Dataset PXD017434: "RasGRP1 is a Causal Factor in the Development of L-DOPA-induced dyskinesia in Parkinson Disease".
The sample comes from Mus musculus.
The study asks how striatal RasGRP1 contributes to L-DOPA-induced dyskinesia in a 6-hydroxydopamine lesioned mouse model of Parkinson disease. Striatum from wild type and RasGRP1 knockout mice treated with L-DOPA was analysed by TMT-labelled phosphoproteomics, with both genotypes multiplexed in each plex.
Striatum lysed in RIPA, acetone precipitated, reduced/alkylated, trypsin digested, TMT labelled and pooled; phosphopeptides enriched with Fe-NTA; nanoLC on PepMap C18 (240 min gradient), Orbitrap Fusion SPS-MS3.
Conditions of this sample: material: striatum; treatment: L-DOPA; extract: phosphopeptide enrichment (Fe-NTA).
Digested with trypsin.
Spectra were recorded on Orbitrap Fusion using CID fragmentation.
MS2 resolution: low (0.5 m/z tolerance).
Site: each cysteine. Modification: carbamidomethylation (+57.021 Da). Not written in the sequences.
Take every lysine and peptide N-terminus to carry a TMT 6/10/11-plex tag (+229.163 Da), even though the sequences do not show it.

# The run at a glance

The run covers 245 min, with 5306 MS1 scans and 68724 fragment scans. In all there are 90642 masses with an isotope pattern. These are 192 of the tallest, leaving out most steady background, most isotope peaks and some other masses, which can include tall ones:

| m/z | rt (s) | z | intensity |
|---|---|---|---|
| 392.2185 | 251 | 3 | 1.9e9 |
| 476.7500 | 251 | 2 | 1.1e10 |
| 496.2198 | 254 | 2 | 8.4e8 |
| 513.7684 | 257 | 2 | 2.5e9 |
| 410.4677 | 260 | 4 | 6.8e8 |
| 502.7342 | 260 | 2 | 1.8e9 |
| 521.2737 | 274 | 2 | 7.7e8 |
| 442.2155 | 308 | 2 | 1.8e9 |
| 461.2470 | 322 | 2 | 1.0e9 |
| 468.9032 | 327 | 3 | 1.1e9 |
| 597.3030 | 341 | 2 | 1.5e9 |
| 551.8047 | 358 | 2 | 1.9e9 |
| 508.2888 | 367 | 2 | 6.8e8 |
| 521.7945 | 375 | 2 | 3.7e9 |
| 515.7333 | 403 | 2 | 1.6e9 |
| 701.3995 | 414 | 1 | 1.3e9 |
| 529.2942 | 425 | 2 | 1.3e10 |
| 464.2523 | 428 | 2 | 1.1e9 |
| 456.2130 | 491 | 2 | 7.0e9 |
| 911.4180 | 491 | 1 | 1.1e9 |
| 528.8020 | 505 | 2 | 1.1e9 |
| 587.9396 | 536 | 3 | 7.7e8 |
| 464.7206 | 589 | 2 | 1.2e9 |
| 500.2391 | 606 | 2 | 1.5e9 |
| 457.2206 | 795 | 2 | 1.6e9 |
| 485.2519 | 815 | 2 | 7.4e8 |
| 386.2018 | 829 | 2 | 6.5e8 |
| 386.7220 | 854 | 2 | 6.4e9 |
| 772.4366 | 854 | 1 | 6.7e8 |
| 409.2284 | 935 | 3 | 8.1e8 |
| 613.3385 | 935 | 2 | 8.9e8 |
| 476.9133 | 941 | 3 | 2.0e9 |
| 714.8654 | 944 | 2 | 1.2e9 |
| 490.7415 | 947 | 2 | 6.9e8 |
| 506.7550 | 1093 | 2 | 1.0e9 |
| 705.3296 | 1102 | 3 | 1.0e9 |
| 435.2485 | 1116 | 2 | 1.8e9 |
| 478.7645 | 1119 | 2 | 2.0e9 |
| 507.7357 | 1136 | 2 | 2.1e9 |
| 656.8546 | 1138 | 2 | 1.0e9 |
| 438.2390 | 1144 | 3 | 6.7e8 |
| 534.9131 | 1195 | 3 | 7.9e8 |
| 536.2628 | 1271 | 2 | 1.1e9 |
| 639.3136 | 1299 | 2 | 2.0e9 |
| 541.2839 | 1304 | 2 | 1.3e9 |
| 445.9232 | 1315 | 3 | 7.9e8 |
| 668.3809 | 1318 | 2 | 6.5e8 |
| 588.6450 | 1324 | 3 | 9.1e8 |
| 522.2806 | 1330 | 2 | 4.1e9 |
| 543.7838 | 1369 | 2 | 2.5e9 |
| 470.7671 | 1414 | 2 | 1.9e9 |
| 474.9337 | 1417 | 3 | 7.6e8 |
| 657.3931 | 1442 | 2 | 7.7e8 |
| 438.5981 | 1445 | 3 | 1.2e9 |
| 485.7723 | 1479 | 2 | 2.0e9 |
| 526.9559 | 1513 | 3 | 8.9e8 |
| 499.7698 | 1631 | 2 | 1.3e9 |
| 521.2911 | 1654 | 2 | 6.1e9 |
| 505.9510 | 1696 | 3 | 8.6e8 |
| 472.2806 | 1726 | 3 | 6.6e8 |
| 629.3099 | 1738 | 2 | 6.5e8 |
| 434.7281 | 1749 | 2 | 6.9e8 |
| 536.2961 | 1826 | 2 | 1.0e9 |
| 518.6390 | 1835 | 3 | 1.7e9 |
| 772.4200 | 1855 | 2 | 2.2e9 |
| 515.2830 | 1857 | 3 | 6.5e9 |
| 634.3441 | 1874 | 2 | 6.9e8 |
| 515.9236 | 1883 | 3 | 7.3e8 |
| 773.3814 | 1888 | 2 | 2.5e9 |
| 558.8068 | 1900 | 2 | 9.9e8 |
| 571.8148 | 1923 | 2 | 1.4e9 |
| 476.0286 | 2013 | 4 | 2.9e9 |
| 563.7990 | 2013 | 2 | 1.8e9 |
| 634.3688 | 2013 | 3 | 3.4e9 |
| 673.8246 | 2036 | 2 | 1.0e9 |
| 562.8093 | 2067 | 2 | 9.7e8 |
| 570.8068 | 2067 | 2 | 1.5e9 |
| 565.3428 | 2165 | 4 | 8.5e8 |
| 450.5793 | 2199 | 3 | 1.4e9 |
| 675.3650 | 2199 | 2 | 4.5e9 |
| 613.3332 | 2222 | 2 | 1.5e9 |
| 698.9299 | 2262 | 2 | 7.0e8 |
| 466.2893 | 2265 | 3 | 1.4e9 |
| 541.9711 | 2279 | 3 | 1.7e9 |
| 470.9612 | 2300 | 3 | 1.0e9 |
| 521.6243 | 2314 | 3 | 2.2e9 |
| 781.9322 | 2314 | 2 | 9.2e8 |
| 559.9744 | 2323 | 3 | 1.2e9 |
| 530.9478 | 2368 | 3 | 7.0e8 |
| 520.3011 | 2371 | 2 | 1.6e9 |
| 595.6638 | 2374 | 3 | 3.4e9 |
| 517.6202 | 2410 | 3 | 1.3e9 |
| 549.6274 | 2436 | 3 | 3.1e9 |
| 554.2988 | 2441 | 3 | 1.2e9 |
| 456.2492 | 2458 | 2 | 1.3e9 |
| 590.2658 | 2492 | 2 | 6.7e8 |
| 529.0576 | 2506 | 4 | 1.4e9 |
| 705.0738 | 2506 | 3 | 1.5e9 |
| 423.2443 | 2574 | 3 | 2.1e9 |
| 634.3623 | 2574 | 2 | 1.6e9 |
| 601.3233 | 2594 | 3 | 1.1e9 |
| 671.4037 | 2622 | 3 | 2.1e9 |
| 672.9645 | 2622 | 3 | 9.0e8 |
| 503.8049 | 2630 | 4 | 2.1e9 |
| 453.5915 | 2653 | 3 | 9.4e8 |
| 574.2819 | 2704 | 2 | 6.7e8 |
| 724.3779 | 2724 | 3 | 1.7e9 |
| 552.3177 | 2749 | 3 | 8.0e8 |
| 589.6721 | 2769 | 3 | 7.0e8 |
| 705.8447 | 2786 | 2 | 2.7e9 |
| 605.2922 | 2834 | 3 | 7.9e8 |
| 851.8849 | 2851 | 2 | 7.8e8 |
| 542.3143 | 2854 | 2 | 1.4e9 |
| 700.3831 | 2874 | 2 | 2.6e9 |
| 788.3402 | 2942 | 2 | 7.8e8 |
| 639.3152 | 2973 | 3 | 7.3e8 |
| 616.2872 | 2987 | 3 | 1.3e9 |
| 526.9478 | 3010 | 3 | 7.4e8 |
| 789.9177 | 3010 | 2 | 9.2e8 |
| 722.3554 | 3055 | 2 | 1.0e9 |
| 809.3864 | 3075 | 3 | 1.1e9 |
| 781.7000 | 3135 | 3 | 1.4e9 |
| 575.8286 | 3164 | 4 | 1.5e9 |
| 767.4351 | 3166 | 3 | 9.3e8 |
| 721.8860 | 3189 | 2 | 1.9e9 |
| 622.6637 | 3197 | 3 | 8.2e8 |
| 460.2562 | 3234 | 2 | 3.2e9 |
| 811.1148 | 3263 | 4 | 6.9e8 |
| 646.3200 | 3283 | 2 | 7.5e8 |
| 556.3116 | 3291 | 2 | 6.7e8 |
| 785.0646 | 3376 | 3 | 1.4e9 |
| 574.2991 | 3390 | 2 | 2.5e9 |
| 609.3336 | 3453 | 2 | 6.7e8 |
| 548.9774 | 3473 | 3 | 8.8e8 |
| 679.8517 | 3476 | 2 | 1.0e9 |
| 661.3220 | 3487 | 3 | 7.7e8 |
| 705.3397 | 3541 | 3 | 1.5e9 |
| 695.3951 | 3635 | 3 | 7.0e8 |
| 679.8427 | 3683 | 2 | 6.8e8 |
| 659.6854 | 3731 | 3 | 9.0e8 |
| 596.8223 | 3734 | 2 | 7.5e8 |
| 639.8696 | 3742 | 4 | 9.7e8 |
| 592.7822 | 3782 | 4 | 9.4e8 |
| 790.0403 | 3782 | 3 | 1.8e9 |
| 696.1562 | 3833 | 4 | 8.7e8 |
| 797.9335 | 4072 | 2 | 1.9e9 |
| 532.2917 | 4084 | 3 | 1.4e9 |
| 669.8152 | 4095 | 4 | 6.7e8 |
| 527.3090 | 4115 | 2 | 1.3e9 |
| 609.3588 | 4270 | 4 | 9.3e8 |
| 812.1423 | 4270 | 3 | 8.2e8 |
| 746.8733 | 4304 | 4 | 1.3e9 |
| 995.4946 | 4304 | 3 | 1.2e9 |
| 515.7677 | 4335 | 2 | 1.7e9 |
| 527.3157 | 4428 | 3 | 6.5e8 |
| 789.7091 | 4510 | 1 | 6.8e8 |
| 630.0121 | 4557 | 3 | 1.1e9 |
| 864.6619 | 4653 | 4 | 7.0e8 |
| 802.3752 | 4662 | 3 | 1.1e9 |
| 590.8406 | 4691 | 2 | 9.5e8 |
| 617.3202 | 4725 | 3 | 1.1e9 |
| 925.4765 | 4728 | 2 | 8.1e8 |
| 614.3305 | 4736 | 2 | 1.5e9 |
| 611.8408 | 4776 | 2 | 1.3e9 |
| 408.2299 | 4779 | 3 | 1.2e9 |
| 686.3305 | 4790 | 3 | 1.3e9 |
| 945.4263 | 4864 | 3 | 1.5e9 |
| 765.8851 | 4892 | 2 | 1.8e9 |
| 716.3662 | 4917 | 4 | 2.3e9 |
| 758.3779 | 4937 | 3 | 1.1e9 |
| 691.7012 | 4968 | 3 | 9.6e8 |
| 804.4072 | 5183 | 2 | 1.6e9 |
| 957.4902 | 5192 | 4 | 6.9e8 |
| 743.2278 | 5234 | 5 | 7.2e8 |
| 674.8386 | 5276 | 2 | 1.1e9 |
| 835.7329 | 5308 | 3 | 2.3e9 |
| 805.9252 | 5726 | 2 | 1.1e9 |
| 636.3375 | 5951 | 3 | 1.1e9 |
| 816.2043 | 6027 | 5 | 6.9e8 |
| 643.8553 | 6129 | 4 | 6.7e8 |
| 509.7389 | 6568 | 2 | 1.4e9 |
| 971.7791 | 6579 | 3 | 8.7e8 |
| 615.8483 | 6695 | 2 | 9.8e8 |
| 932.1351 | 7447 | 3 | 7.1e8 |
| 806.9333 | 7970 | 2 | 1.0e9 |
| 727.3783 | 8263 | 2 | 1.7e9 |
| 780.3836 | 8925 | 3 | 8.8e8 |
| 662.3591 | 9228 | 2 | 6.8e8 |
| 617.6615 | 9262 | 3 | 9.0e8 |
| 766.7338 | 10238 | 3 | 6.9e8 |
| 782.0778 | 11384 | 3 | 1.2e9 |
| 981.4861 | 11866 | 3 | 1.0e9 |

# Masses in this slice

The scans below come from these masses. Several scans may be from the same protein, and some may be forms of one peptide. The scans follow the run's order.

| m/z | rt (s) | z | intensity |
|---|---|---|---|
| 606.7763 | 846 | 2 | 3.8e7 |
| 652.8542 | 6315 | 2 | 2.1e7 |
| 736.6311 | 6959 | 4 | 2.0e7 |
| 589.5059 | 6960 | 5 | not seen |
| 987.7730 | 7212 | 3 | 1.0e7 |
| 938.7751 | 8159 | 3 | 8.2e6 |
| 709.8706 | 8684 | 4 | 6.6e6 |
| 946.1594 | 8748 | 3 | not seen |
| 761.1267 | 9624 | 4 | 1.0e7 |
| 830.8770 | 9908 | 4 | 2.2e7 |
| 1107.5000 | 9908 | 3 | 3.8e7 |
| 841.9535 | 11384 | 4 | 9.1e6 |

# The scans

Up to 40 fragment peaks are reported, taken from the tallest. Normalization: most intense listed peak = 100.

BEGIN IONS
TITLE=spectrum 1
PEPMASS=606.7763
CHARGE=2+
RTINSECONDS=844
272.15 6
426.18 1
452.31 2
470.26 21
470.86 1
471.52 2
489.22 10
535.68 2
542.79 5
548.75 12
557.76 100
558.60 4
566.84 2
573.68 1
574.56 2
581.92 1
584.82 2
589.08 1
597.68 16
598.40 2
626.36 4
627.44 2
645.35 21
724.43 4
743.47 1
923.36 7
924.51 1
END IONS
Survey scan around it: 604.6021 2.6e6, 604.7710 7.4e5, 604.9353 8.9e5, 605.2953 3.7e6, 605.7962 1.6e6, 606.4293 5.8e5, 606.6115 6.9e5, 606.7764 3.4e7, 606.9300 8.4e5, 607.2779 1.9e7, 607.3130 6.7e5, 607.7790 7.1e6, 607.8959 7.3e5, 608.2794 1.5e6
Peak annotations: y2 272.15, y4 470.26, y6 724.43, b3 489.22, y4-H2O 452.31, y6-H3PO4 626.36, b5-H3PO4 645.35, b7-H2O 923.36, prec-H3PO4++ 557.76, prec-H2O++ 597.68, y6-H3PO4 13C 627.44, b7-H2O 13C 924.51
Candidates, best first:
  GSDSS[Phospho]PTPR [0.65]
  GSDS[Phospho]SPTPR [0.20]
Too few site-determining ions to place the modification firmly.
Protein: Syntaphilin (Snph, Q80U23)

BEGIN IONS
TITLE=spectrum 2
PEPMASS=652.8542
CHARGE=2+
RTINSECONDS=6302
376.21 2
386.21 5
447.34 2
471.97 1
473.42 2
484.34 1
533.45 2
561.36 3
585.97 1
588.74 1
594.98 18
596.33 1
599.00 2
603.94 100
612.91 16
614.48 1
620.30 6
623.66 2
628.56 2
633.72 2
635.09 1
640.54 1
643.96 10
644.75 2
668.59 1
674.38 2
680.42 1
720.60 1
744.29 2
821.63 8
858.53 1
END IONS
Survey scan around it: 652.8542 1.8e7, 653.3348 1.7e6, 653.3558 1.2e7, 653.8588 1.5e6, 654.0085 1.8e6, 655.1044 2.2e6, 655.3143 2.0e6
Peak annotations: y1 376.21, y2 447.34, y3 561.36, y4 674.38, y5 821.63, b2-H3PO4 386.21, b3-H3PO4 533.45, prec-H3PO4++ 603.94, prec-H2O++ 643.96
Candidates, best first:
  SS[Phospho]FLNAK [0.55]
  S[Phospho]SFLNAK [0.45]
Too few site-determining ions to place the modification firmly.
Protein: Rap guanine nucleotide exchange factor 2 (Rapgef2, Q8CHG7)

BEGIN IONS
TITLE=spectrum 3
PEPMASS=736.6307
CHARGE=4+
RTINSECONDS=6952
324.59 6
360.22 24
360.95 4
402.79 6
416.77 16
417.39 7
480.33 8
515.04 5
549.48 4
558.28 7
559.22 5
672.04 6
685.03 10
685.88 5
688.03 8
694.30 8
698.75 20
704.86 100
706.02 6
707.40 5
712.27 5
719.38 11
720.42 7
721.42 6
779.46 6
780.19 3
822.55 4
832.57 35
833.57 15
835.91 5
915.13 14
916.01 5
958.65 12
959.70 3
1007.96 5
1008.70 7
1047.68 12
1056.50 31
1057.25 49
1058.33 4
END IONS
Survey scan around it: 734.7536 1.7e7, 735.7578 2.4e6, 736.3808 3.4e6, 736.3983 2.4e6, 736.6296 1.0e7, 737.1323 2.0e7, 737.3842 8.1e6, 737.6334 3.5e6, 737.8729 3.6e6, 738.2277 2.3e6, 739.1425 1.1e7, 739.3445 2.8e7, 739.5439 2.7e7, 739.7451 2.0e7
Peak annotations: y13++ 779.46, y14++ 835.91, y16++ 915.13, y17++ 958.65, y19++ 1056.50, y19+++ 704.86, b2 480.33, b5 719.38, b5++ 360.22, b6 832.57, b6++ 416.77, b8++ 515.04, y19-H2O++ 1047.68, b12-H2O++ 685.03, a3 549.48, b5 13C 720.42, b6 13C 833.57
Candidates, best first:
  HIPAALPVSGTLSSSNPDLLQS[Phospho]HHR [0.40]
  HIPAALPVSGTLSSS[Phospho]NPDLLQSHHR [0.20]
  HIPAALPVSGTLSS[Phospho]SNPDLLQSHHR [0.15]
  HIPAALPVSGTLS[Phospho]SSNPDLLQSHHR [0.10]
  something unlisted [0.15]
Too few site-determining ions to place the modification firmly.
Protein: Rap guanine nucleotide exchange factor 2 (Rapgef2, Q8CHG7)

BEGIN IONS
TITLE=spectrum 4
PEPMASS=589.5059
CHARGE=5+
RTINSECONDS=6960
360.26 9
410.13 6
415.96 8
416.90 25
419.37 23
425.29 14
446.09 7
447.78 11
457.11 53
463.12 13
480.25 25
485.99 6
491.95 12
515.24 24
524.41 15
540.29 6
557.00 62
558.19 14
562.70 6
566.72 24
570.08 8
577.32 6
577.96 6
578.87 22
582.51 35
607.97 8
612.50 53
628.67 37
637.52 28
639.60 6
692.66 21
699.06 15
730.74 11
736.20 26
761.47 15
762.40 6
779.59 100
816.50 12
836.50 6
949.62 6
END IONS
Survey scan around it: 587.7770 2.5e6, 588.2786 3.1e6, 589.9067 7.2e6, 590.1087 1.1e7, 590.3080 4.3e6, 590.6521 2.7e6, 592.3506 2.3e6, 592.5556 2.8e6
Peak annotations: y7++ 485.99, y11++ 692.66, y12++ 736.20, y13++ 779.59, b2 480.25, b3 577.32, b5++ 360.26, b6++ 416.90, b11++ 637.52, y17-H2O++ 949.62, prec-H3PO4^5 570.08
Candidates, best first:
  HIPAALPVSGTLSSSNPDLLQS[Phospho]HHR [0.45]
  HIPAALPVSGTLSSS[Phospho]NPDLLQSHHR [0.20]
  HIPAALPVSGTLSS[Phospho]SNPDLLQSHHR [0.15]
  HIPAALPVSGTLS[Phospho]SSNPDLLQSHHR [0.10]
  something unlisted [0.10]
Too few site-determining ions to place the modification firmly.
Protein: Rap guanine nucleotide exchange factor 2 (Rapgef2, Q8CHG7)

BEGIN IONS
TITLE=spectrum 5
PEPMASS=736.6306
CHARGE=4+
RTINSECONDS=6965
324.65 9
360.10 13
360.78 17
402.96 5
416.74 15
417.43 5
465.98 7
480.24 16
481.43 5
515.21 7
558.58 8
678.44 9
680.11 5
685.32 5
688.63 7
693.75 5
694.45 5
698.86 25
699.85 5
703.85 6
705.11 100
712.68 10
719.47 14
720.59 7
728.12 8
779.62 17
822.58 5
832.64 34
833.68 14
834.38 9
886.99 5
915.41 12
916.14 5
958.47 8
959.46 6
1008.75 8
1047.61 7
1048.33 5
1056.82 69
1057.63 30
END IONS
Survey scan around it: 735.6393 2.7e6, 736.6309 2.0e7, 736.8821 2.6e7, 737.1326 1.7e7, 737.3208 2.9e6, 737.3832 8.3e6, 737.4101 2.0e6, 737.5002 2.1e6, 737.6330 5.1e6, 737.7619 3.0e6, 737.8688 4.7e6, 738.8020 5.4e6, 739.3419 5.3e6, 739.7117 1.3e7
Peak annotations: y13++ 779.62, y16++ 915.41, y17++ 958.47, y19++ 1056.82, y19+++ 705.11, b2 480.24, b4++ 324.65, b5 719.47, b5++ 360.10, b6 832.64, b6++ 416.74, b9++ 558.58, y19-H2O++ 1047.61, b2 13C 481.43, b5 13C 720.59, b6 13C 833.68
Candidates, best first:
  HIPAALPVSGTLSSSNPDLLQS[Phospho]HHR [0.40]
  HIPAALPVSGTLSSS[Phospho]NPDLLQSHHR [0.15]
  HIPAALPVSGTLSS[Phospho]SNPDLLQSHHR [0.15]
  HIPAALPVSGTLS[Phospho]SSNPDLLQSHHR [0.15]
  something unlisted [0.15]
Too few site-determining ions to place the modification firmly.
Protein: Rap guanine nucleotide exchange factor 2 (Rapgef2, Q8CHG7)

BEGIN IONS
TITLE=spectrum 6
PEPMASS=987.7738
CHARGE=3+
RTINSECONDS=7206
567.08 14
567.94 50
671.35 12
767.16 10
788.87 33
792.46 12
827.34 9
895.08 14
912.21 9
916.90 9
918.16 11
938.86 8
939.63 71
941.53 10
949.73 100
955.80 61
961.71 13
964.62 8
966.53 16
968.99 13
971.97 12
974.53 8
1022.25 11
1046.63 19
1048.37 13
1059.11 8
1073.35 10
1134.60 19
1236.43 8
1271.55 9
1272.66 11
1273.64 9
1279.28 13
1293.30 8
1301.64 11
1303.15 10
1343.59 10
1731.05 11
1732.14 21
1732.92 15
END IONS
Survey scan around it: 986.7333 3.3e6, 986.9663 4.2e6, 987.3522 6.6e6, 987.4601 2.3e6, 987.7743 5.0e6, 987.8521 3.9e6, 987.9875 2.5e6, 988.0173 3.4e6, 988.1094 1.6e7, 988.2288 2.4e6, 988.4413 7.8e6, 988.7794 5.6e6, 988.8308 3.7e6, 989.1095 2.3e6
Peak annotations: y6 671.35, y8 939.63, b7 974.53, b22-H2O++ 1293.30
Candidates, best first:
  QAEDTISNASSQLSS[Phospho]PPTS[Phospho]PQSSPR [0.20]
  QAEDTISNASSQLSSPPTS[Phospho]PQSS[Phospho]PR [0.10]
  QAEDTISNASSQLS[Phospho]SPPTS[Phospho]PQSSPR [0.05]
  something unlisted [0.65]
Too few site-determining ions to place the modification firmly.
Protein: Rap guanine nucleotide exchange factor 2 (Rapgef2, Q8CHG7), if the peptide is right

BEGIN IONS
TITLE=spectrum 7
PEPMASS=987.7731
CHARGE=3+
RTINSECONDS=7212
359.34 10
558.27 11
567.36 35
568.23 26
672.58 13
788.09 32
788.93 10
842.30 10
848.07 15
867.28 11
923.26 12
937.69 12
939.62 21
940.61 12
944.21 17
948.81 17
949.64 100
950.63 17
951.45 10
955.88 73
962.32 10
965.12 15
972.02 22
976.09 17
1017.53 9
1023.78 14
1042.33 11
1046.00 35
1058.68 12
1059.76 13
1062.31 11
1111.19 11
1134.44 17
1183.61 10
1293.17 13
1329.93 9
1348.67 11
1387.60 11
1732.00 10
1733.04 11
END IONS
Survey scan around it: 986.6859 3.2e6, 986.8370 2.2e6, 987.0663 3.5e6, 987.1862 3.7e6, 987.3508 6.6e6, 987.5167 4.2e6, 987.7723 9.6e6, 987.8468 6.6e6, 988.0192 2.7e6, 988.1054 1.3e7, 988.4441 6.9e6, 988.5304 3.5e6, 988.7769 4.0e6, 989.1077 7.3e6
Peak annotations: y3 359.34, y8 939.62, y10++ 567.36, y12 1387.60, y17++ 937.69, b3 558.27, b13++ 788.09, b18++ 1062.31, b22-H2O++ 1293.17, y8 13C 940.61
Candidates, best first:
  QAEDTISNASSQLSS[Phospho]PPTS[Phospho]PQSSPR [0.15]
  QAEDTISNASSQLSSPPTS[Phospho]PQSS[Phospho]PR [0.15]
  QAEDTISNASSQLSSPPTS[Phospho]PQS[Phospho]SPR [0.15]
  QAEDTISNASSQLSS[Phospho]PPTSPQSS[Phospho]PR [0.10]
  something unlisted [0.45]
Too few site-determining ions to place the modification firmly.
Protein: Rap guanine nucleotide exchange factor 2 (Rapgef2, Q8CHG7), if the peptide is right

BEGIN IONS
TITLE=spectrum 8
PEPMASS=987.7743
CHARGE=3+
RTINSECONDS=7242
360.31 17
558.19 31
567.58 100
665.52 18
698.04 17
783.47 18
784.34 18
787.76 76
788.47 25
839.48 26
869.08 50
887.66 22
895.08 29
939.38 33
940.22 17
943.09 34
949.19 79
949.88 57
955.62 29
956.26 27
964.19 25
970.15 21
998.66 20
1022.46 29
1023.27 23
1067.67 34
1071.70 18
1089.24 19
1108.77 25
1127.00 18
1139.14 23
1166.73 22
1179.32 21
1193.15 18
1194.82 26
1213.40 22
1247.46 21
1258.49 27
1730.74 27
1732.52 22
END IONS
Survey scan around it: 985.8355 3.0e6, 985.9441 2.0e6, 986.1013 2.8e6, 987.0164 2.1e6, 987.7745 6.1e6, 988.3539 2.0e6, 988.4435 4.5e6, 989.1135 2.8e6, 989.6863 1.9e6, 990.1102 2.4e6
Peak annotations: y10 1213.40, b3 558.19, b6 887.66, b13++ 787.76, b18++ 1022.46, y23-NH3++ or y23-H2O++ 1258.49
Candidates, best first:
  QAEDTISNASSQLSSPPTS[Phospho]PQSS[Phospho]PR [0.25]
  QAEDTISNASSQLSSPPTS[Phospho]PQS[Phospho]SPR [0.05]
  QAEDTISNASSQLSS[Phospho]PPTS[Phospho]PQSSPR [0.05]
  QAEDTISNASSQLSSPPTSPQS[Phospho]S[Phospho]PR [0.05]
  something unlisted [0.60]
Too few site-determining ions to place the modification firmly.
Protein: Rap guanine nucleotide exchange factor 2 (Rapgef2, Q8CHG7), if the peptide is right

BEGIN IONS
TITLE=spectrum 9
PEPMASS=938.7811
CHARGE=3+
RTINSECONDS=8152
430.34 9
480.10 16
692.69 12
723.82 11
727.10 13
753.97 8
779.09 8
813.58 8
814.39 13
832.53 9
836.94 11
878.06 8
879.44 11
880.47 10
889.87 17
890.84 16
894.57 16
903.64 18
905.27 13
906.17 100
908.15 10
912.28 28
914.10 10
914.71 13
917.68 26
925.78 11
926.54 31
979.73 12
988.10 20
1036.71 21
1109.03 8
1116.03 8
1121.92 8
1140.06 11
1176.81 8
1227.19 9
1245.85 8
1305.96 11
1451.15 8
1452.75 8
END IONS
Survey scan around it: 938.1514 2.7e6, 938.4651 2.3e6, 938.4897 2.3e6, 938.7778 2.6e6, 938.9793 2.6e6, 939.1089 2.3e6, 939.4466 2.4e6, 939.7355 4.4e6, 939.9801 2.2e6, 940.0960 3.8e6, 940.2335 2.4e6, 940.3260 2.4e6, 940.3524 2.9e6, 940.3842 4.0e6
Peak annotations: y7 814.39, b10 1176.81, b15++ 879.44, b11-H3PO4 1245.85, y6 or y13-H2O++ 727.10, prec-H3PO4+++ 906.17
Candidates, best first:
  GLYAAATVISS[Phospho]PSTEELSHDQGDR as its M+1 isotope [0.30]
  GLYAAATVISSPS[Phospho]TEELSHDQGDR as its M+1 isotope [0.10]
  GLYAAAT[Phospho]VISSPSTEELSHDQGDR as its M+1 isotope [0.05]
  GLYAAATVISSPST[Phospho]EELSHDQGDR as its M+1 isotope [0.05]
  something unlisted [0.50]
Too few site-determining ions to place the modification firmly.
Protein: Rap guanine nucleotide exchange factor 2 (Rapgef2, Q8CHG7), if the peptide is right

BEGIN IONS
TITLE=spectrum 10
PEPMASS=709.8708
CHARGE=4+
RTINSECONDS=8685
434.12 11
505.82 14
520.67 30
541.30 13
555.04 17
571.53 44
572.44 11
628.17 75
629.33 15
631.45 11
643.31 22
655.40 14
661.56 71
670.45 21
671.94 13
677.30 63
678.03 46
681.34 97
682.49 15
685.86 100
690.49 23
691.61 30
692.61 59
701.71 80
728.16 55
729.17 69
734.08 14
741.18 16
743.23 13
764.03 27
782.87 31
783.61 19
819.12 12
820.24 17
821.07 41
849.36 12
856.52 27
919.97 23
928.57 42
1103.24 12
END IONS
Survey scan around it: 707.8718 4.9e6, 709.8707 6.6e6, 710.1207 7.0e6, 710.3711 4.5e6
Peak annotations: y6 856.52, y12++ 728.16, b12-H3PO4++ 643.31, b14-H3PO4++ 743.23, b14-H2O++ 782.87, prec-H3PO4++++ 685.86
Candidates, best first:
  SLGS[Phospho]LSQGSANATVLDVAQTGGHK [0.30]
  SLGSLS[Phospho]QGSANATVLDVAQTGGHK [0.25]
  SLGSLSQGS[Phospho]ANATVLDVAQTGGHK [0.15]
  S[Phospho]LGSLSQGSANATVLDVAQTGGHK [0.15]
  something unlisted [0.15]
Too few site-determining ions to place the modification firmly.
Protein: Rap guanine nucleotide exchange factor 2 (Rapgef2, Q8CHG7)

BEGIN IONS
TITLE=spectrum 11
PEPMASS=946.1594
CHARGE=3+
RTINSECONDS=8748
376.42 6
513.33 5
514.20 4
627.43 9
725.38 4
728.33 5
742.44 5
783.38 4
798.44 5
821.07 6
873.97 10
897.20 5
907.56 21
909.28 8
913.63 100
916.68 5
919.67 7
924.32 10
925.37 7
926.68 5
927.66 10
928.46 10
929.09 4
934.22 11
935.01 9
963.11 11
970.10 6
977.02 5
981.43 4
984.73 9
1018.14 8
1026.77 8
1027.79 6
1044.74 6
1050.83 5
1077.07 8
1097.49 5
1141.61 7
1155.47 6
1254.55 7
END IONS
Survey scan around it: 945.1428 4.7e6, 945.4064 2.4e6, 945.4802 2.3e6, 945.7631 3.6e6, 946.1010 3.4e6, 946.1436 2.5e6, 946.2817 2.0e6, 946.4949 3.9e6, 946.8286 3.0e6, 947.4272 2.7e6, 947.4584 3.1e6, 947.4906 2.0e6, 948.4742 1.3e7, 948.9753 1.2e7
Peak annotations: y1 376.42, y2 513.33, y4 627.43, y7 927.66, y9 1141.61, b13++ 742.44, y22-H3PO4++ 1155.47, b16-H2O++ 897.20, prec-H3PO4+++ 913.63
Candidates, best first:
  SLGSLSQGS[Phospho]ANATVLDVAQTGGHK [0.25]
  SLGSLS[Phospho]QGSANATVLDVAQTGGHK [0.20]
  SLGS[Phospho]LSQGSANATVLDVAQTGGHK [0.20]
  S[Phospho]LGSLSQGSANATVLDVAQTGGHK [0.15]
  something unlisted [0.20]
Too few site-determining ions to place the modification firmly.
Protein: Rap guanine nucleotide exchange factor 2 (Rapgef2, Q8CHG7), if the peptide is right

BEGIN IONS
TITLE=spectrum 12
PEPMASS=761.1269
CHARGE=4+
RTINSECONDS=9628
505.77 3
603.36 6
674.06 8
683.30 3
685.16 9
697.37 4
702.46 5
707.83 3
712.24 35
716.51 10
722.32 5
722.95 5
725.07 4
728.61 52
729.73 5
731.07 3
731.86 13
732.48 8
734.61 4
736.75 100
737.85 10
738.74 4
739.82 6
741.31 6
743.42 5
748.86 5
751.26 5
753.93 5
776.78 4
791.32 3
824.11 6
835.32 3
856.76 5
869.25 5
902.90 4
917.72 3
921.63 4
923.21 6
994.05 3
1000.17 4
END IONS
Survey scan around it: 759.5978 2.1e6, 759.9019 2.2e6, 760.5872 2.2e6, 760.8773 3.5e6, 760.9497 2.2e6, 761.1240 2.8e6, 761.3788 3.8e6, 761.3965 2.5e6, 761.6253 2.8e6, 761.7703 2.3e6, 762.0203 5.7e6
Peak annotations: nothing assigned
Candidates, best first: unidentified

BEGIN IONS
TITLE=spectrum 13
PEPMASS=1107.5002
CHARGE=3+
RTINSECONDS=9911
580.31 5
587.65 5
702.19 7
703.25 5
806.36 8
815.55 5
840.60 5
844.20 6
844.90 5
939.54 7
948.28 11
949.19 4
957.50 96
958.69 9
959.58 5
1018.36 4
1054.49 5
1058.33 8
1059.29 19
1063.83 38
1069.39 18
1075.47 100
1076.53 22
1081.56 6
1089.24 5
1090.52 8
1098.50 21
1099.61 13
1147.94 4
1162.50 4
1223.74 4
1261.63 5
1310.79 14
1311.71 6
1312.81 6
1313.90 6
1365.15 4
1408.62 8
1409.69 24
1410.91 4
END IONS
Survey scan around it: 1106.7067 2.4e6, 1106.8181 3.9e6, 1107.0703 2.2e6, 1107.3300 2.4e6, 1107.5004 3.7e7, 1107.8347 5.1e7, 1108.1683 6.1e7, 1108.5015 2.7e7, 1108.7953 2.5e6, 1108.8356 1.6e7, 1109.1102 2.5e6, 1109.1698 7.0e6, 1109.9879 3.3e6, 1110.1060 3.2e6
Peak annotations: y14++ 844.20, b4 702.19, b5 815.55, b10 1408.62, y9-NH3 1090.52, b17-H3PO4++ 1058.33, y16-H2O++ or y16-NH3++ 948.28, b8-H3PO4 or b17-H2O++ 1098.50
Candidates, best first:
  ELDDISLT[Phospho]PDPEPTHEDPNYLMANER [0.45]
  ELDDIS[Phospho]LTPDPEPTHEDPNYLMANER [0.25]
  ELDDISLTPDPEPT[Phospho]HEDPNYLMANER [0.20]
Too few site-determining ions to place the modification firmly.
Protein: Protein RUFY3 (Rufy3, Q9D394)

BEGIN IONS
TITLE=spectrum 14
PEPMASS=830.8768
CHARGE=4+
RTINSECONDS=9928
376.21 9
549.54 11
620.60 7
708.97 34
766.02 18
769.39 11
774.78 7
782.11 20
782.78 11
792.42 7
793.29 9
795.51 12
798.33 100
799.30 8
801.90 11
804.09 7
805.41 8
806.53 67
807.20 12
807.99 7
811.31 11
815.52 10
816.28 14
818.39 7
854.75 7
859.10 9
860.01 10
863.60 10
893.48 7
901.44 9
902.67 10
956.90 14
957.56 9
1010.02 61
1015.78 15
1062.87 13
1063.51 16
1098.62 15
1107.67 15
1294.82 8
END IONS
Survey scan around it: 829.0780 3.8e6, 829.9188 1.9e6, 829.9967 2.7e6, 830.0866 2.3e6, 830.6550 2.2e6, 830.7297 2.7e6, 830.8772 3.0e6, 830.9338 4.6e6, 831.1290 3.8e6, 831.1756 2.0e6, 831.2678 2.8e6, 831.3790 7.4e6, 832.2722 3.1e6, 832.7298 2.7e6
Peak annotations: y5 620.60, y13++ 795.51, y16++ 956.90, y18+++ 708.97, b5 815.52, b6 902.67, b7 1015.78, b20++ 1294.82, y20-H3PO4+++ 774.78, b8-H3PO4 or b17-H2O++ 1098.62, y9 or b17++ 1107.67, prec-H3PO4++++ 806.53
Candidates, best first:
  ELDDISLT[Phospho]PDPEPTHEDPNYLMANER [0.80]
  ELDDIS[Phospho]LTPDPEPTHEDPNYLMANER [0.05]
Too few site-determining ions to place the modification firmly.
Protein: Protein RUFY3 (Rufy3, Q9D394)

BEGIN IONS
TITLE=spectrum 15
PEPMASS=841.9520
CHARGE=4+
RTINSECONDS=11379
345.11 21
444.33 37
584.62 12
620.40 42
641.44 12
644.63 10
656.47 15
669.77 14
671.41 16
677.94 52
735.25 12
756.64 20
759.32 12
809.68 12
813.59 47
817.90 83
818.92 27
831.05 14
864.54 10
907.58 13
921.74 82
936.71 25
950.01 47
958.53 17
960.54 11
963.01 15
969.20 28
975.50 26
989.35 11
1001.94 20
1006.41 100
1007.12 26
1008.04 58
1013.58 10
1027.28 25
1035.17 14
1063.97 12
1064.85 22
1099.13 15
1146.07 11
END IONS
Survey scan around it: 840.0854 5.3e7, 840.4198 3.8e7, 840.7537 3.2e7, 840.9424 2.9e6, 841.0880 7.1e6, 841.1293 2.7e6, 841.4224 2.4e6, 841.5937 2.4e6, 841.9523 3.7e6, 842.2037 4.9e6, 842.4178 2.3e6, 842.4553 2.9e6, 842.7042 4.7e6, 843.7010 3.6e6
Peak annotations: y3 345.11, y4 444.33, y6 644.63, y7 759.32, y12++ 677.94, y19++ 1063.97, b4 656.47, b7++ 620.40, b13++ 950.01, b14++ 1006.41, b16++ 1099.13, b11++ or b6-NH3 864.54, prec-H3PO4++++ 817.90
Candidates, best first:
  ISILPQKPYNDIGIGQS[Phospho]QDDSIVGLR [0.75]
  ISILPQKPYNDIGIGQSQDDS[Phospho]IVGLR [0.15]
  something unlisted [0.10]
Too few site-determining ions to place the modification firmly.
Protein: Rap guanine nucleotide exchange factor 2 (Rapgef2, Q8CHG7)

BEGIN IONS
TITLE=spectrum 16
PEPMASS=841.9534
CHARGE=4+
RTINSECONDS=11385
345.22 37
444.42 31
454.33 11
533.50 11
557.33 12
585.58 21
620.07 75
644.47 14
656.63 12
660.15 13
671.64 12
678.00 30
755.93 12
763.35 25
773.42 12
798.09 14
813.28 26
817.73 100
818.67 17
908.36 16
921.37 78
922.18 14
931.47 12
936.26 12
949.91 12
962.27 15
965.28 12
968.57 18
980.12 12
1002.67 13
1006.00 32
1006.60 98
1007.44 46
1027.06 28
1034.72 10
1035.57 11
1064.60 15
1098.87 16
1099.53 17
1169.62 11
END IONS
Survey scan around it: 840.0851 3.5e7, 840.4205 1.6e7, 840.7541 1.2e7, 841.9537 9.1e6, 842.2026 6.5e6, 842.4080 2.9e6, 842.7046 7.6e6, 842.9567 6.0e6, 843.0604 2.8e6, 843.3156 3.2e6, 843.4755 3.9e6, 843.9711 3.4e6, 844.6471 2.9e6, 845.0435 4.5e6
Peak annotations: y3 345.22, y4 444.42, y5 557.33, y6 644.47, y9 1002.67, y10 1169.62, y10++ 585.58, y12++ 678.00, y14++ 763.35, b4 656.63, b7++ 620.07, b12++ 921.37, b13++ 949.91, b14++ 1006.60, b15++ 1034.72, b16++ 1098.87, prec-H3PO4++++ 817.73
Candidates, best first:
  ISILPQKPYNDIGIGQS[Phospho]QDDSIVGLR [0.70]
  ISILPQKPYNDIGIGQSQDDS[Phospho]IVGLR [0.20]
Too few site-determining ions to place the modification firmly.
Protein: Rap guanine nucleotide exchange factor 2 (Rapgef2, Q8CHG7)

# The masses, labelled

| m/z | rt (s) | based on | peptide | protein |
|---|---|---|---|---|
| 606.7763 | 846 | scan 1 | GSDSS[Phospho]PTPR (site uncertain) | Snph |
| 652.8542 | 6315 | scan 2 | SS[Phospho]FLNAK (site uncertain) | Rapgef2 |
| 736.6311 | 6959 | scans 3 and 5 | HIPAALPVSGTLSSSNPDLLQS[Phospho]HHR (site uncertain) | Rapgef2 |
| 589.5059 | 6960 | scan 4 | HIPAALPVSGTLSSSNPDLLQS[Phospho]HHR (site uncertain) | Rapgef2 |
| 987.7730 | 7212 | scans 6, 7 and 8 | QAEDTISNASSQLSSPPTS[Phospho]PQSS[Phospho]PR (only a guess) | Rapgef2, if the peptide is right |
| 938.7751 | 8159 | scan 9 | GLYAAATVISS[Phospho]PSTEELSHDQGDR as its M+1 isotope (only a guess) | Rapgef2, if the peptide is right |
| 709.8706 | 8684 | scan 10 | SLGS[Phospho]LSQGSANATVLDVAQTGGHK (site uncertain) | Rapgef2 |
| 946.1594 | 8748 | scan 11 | SLGSLSQGS[Phospho]ANATVLDVAQTGGHK (only a guess) | Rapgef2, if the peptide is right |
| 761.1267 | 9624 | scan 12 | no label | - |
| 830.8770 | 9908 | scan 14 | ELDDISLT[Phospho]PDPEPTHEDPNYLMANER (site uncertain) | Rufy3 |
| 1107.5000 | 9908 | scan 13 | ELDDISLT[Phospho]PDPEPTHEDPNYLMANER (site uncertain) | Rufy3 |
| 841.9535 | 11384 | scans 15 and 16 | ISILPQKPYNDIGIGQS[Phospho]QDDSIVGLR (site uncertain) | Rapgef2 |

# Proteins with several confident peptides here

- Scans 2, 3, 4, 5, 10, 15 and 16: 4 peptides of Rap guanine nucleotide exchange factor 2 (Rapgef2, Q8CHG7). These scans cover residues 542-567, 571-595, 930-953 and 959-965 of its 1496 residues. Scans 6, 7, 8, 9 and 11 may belong here too.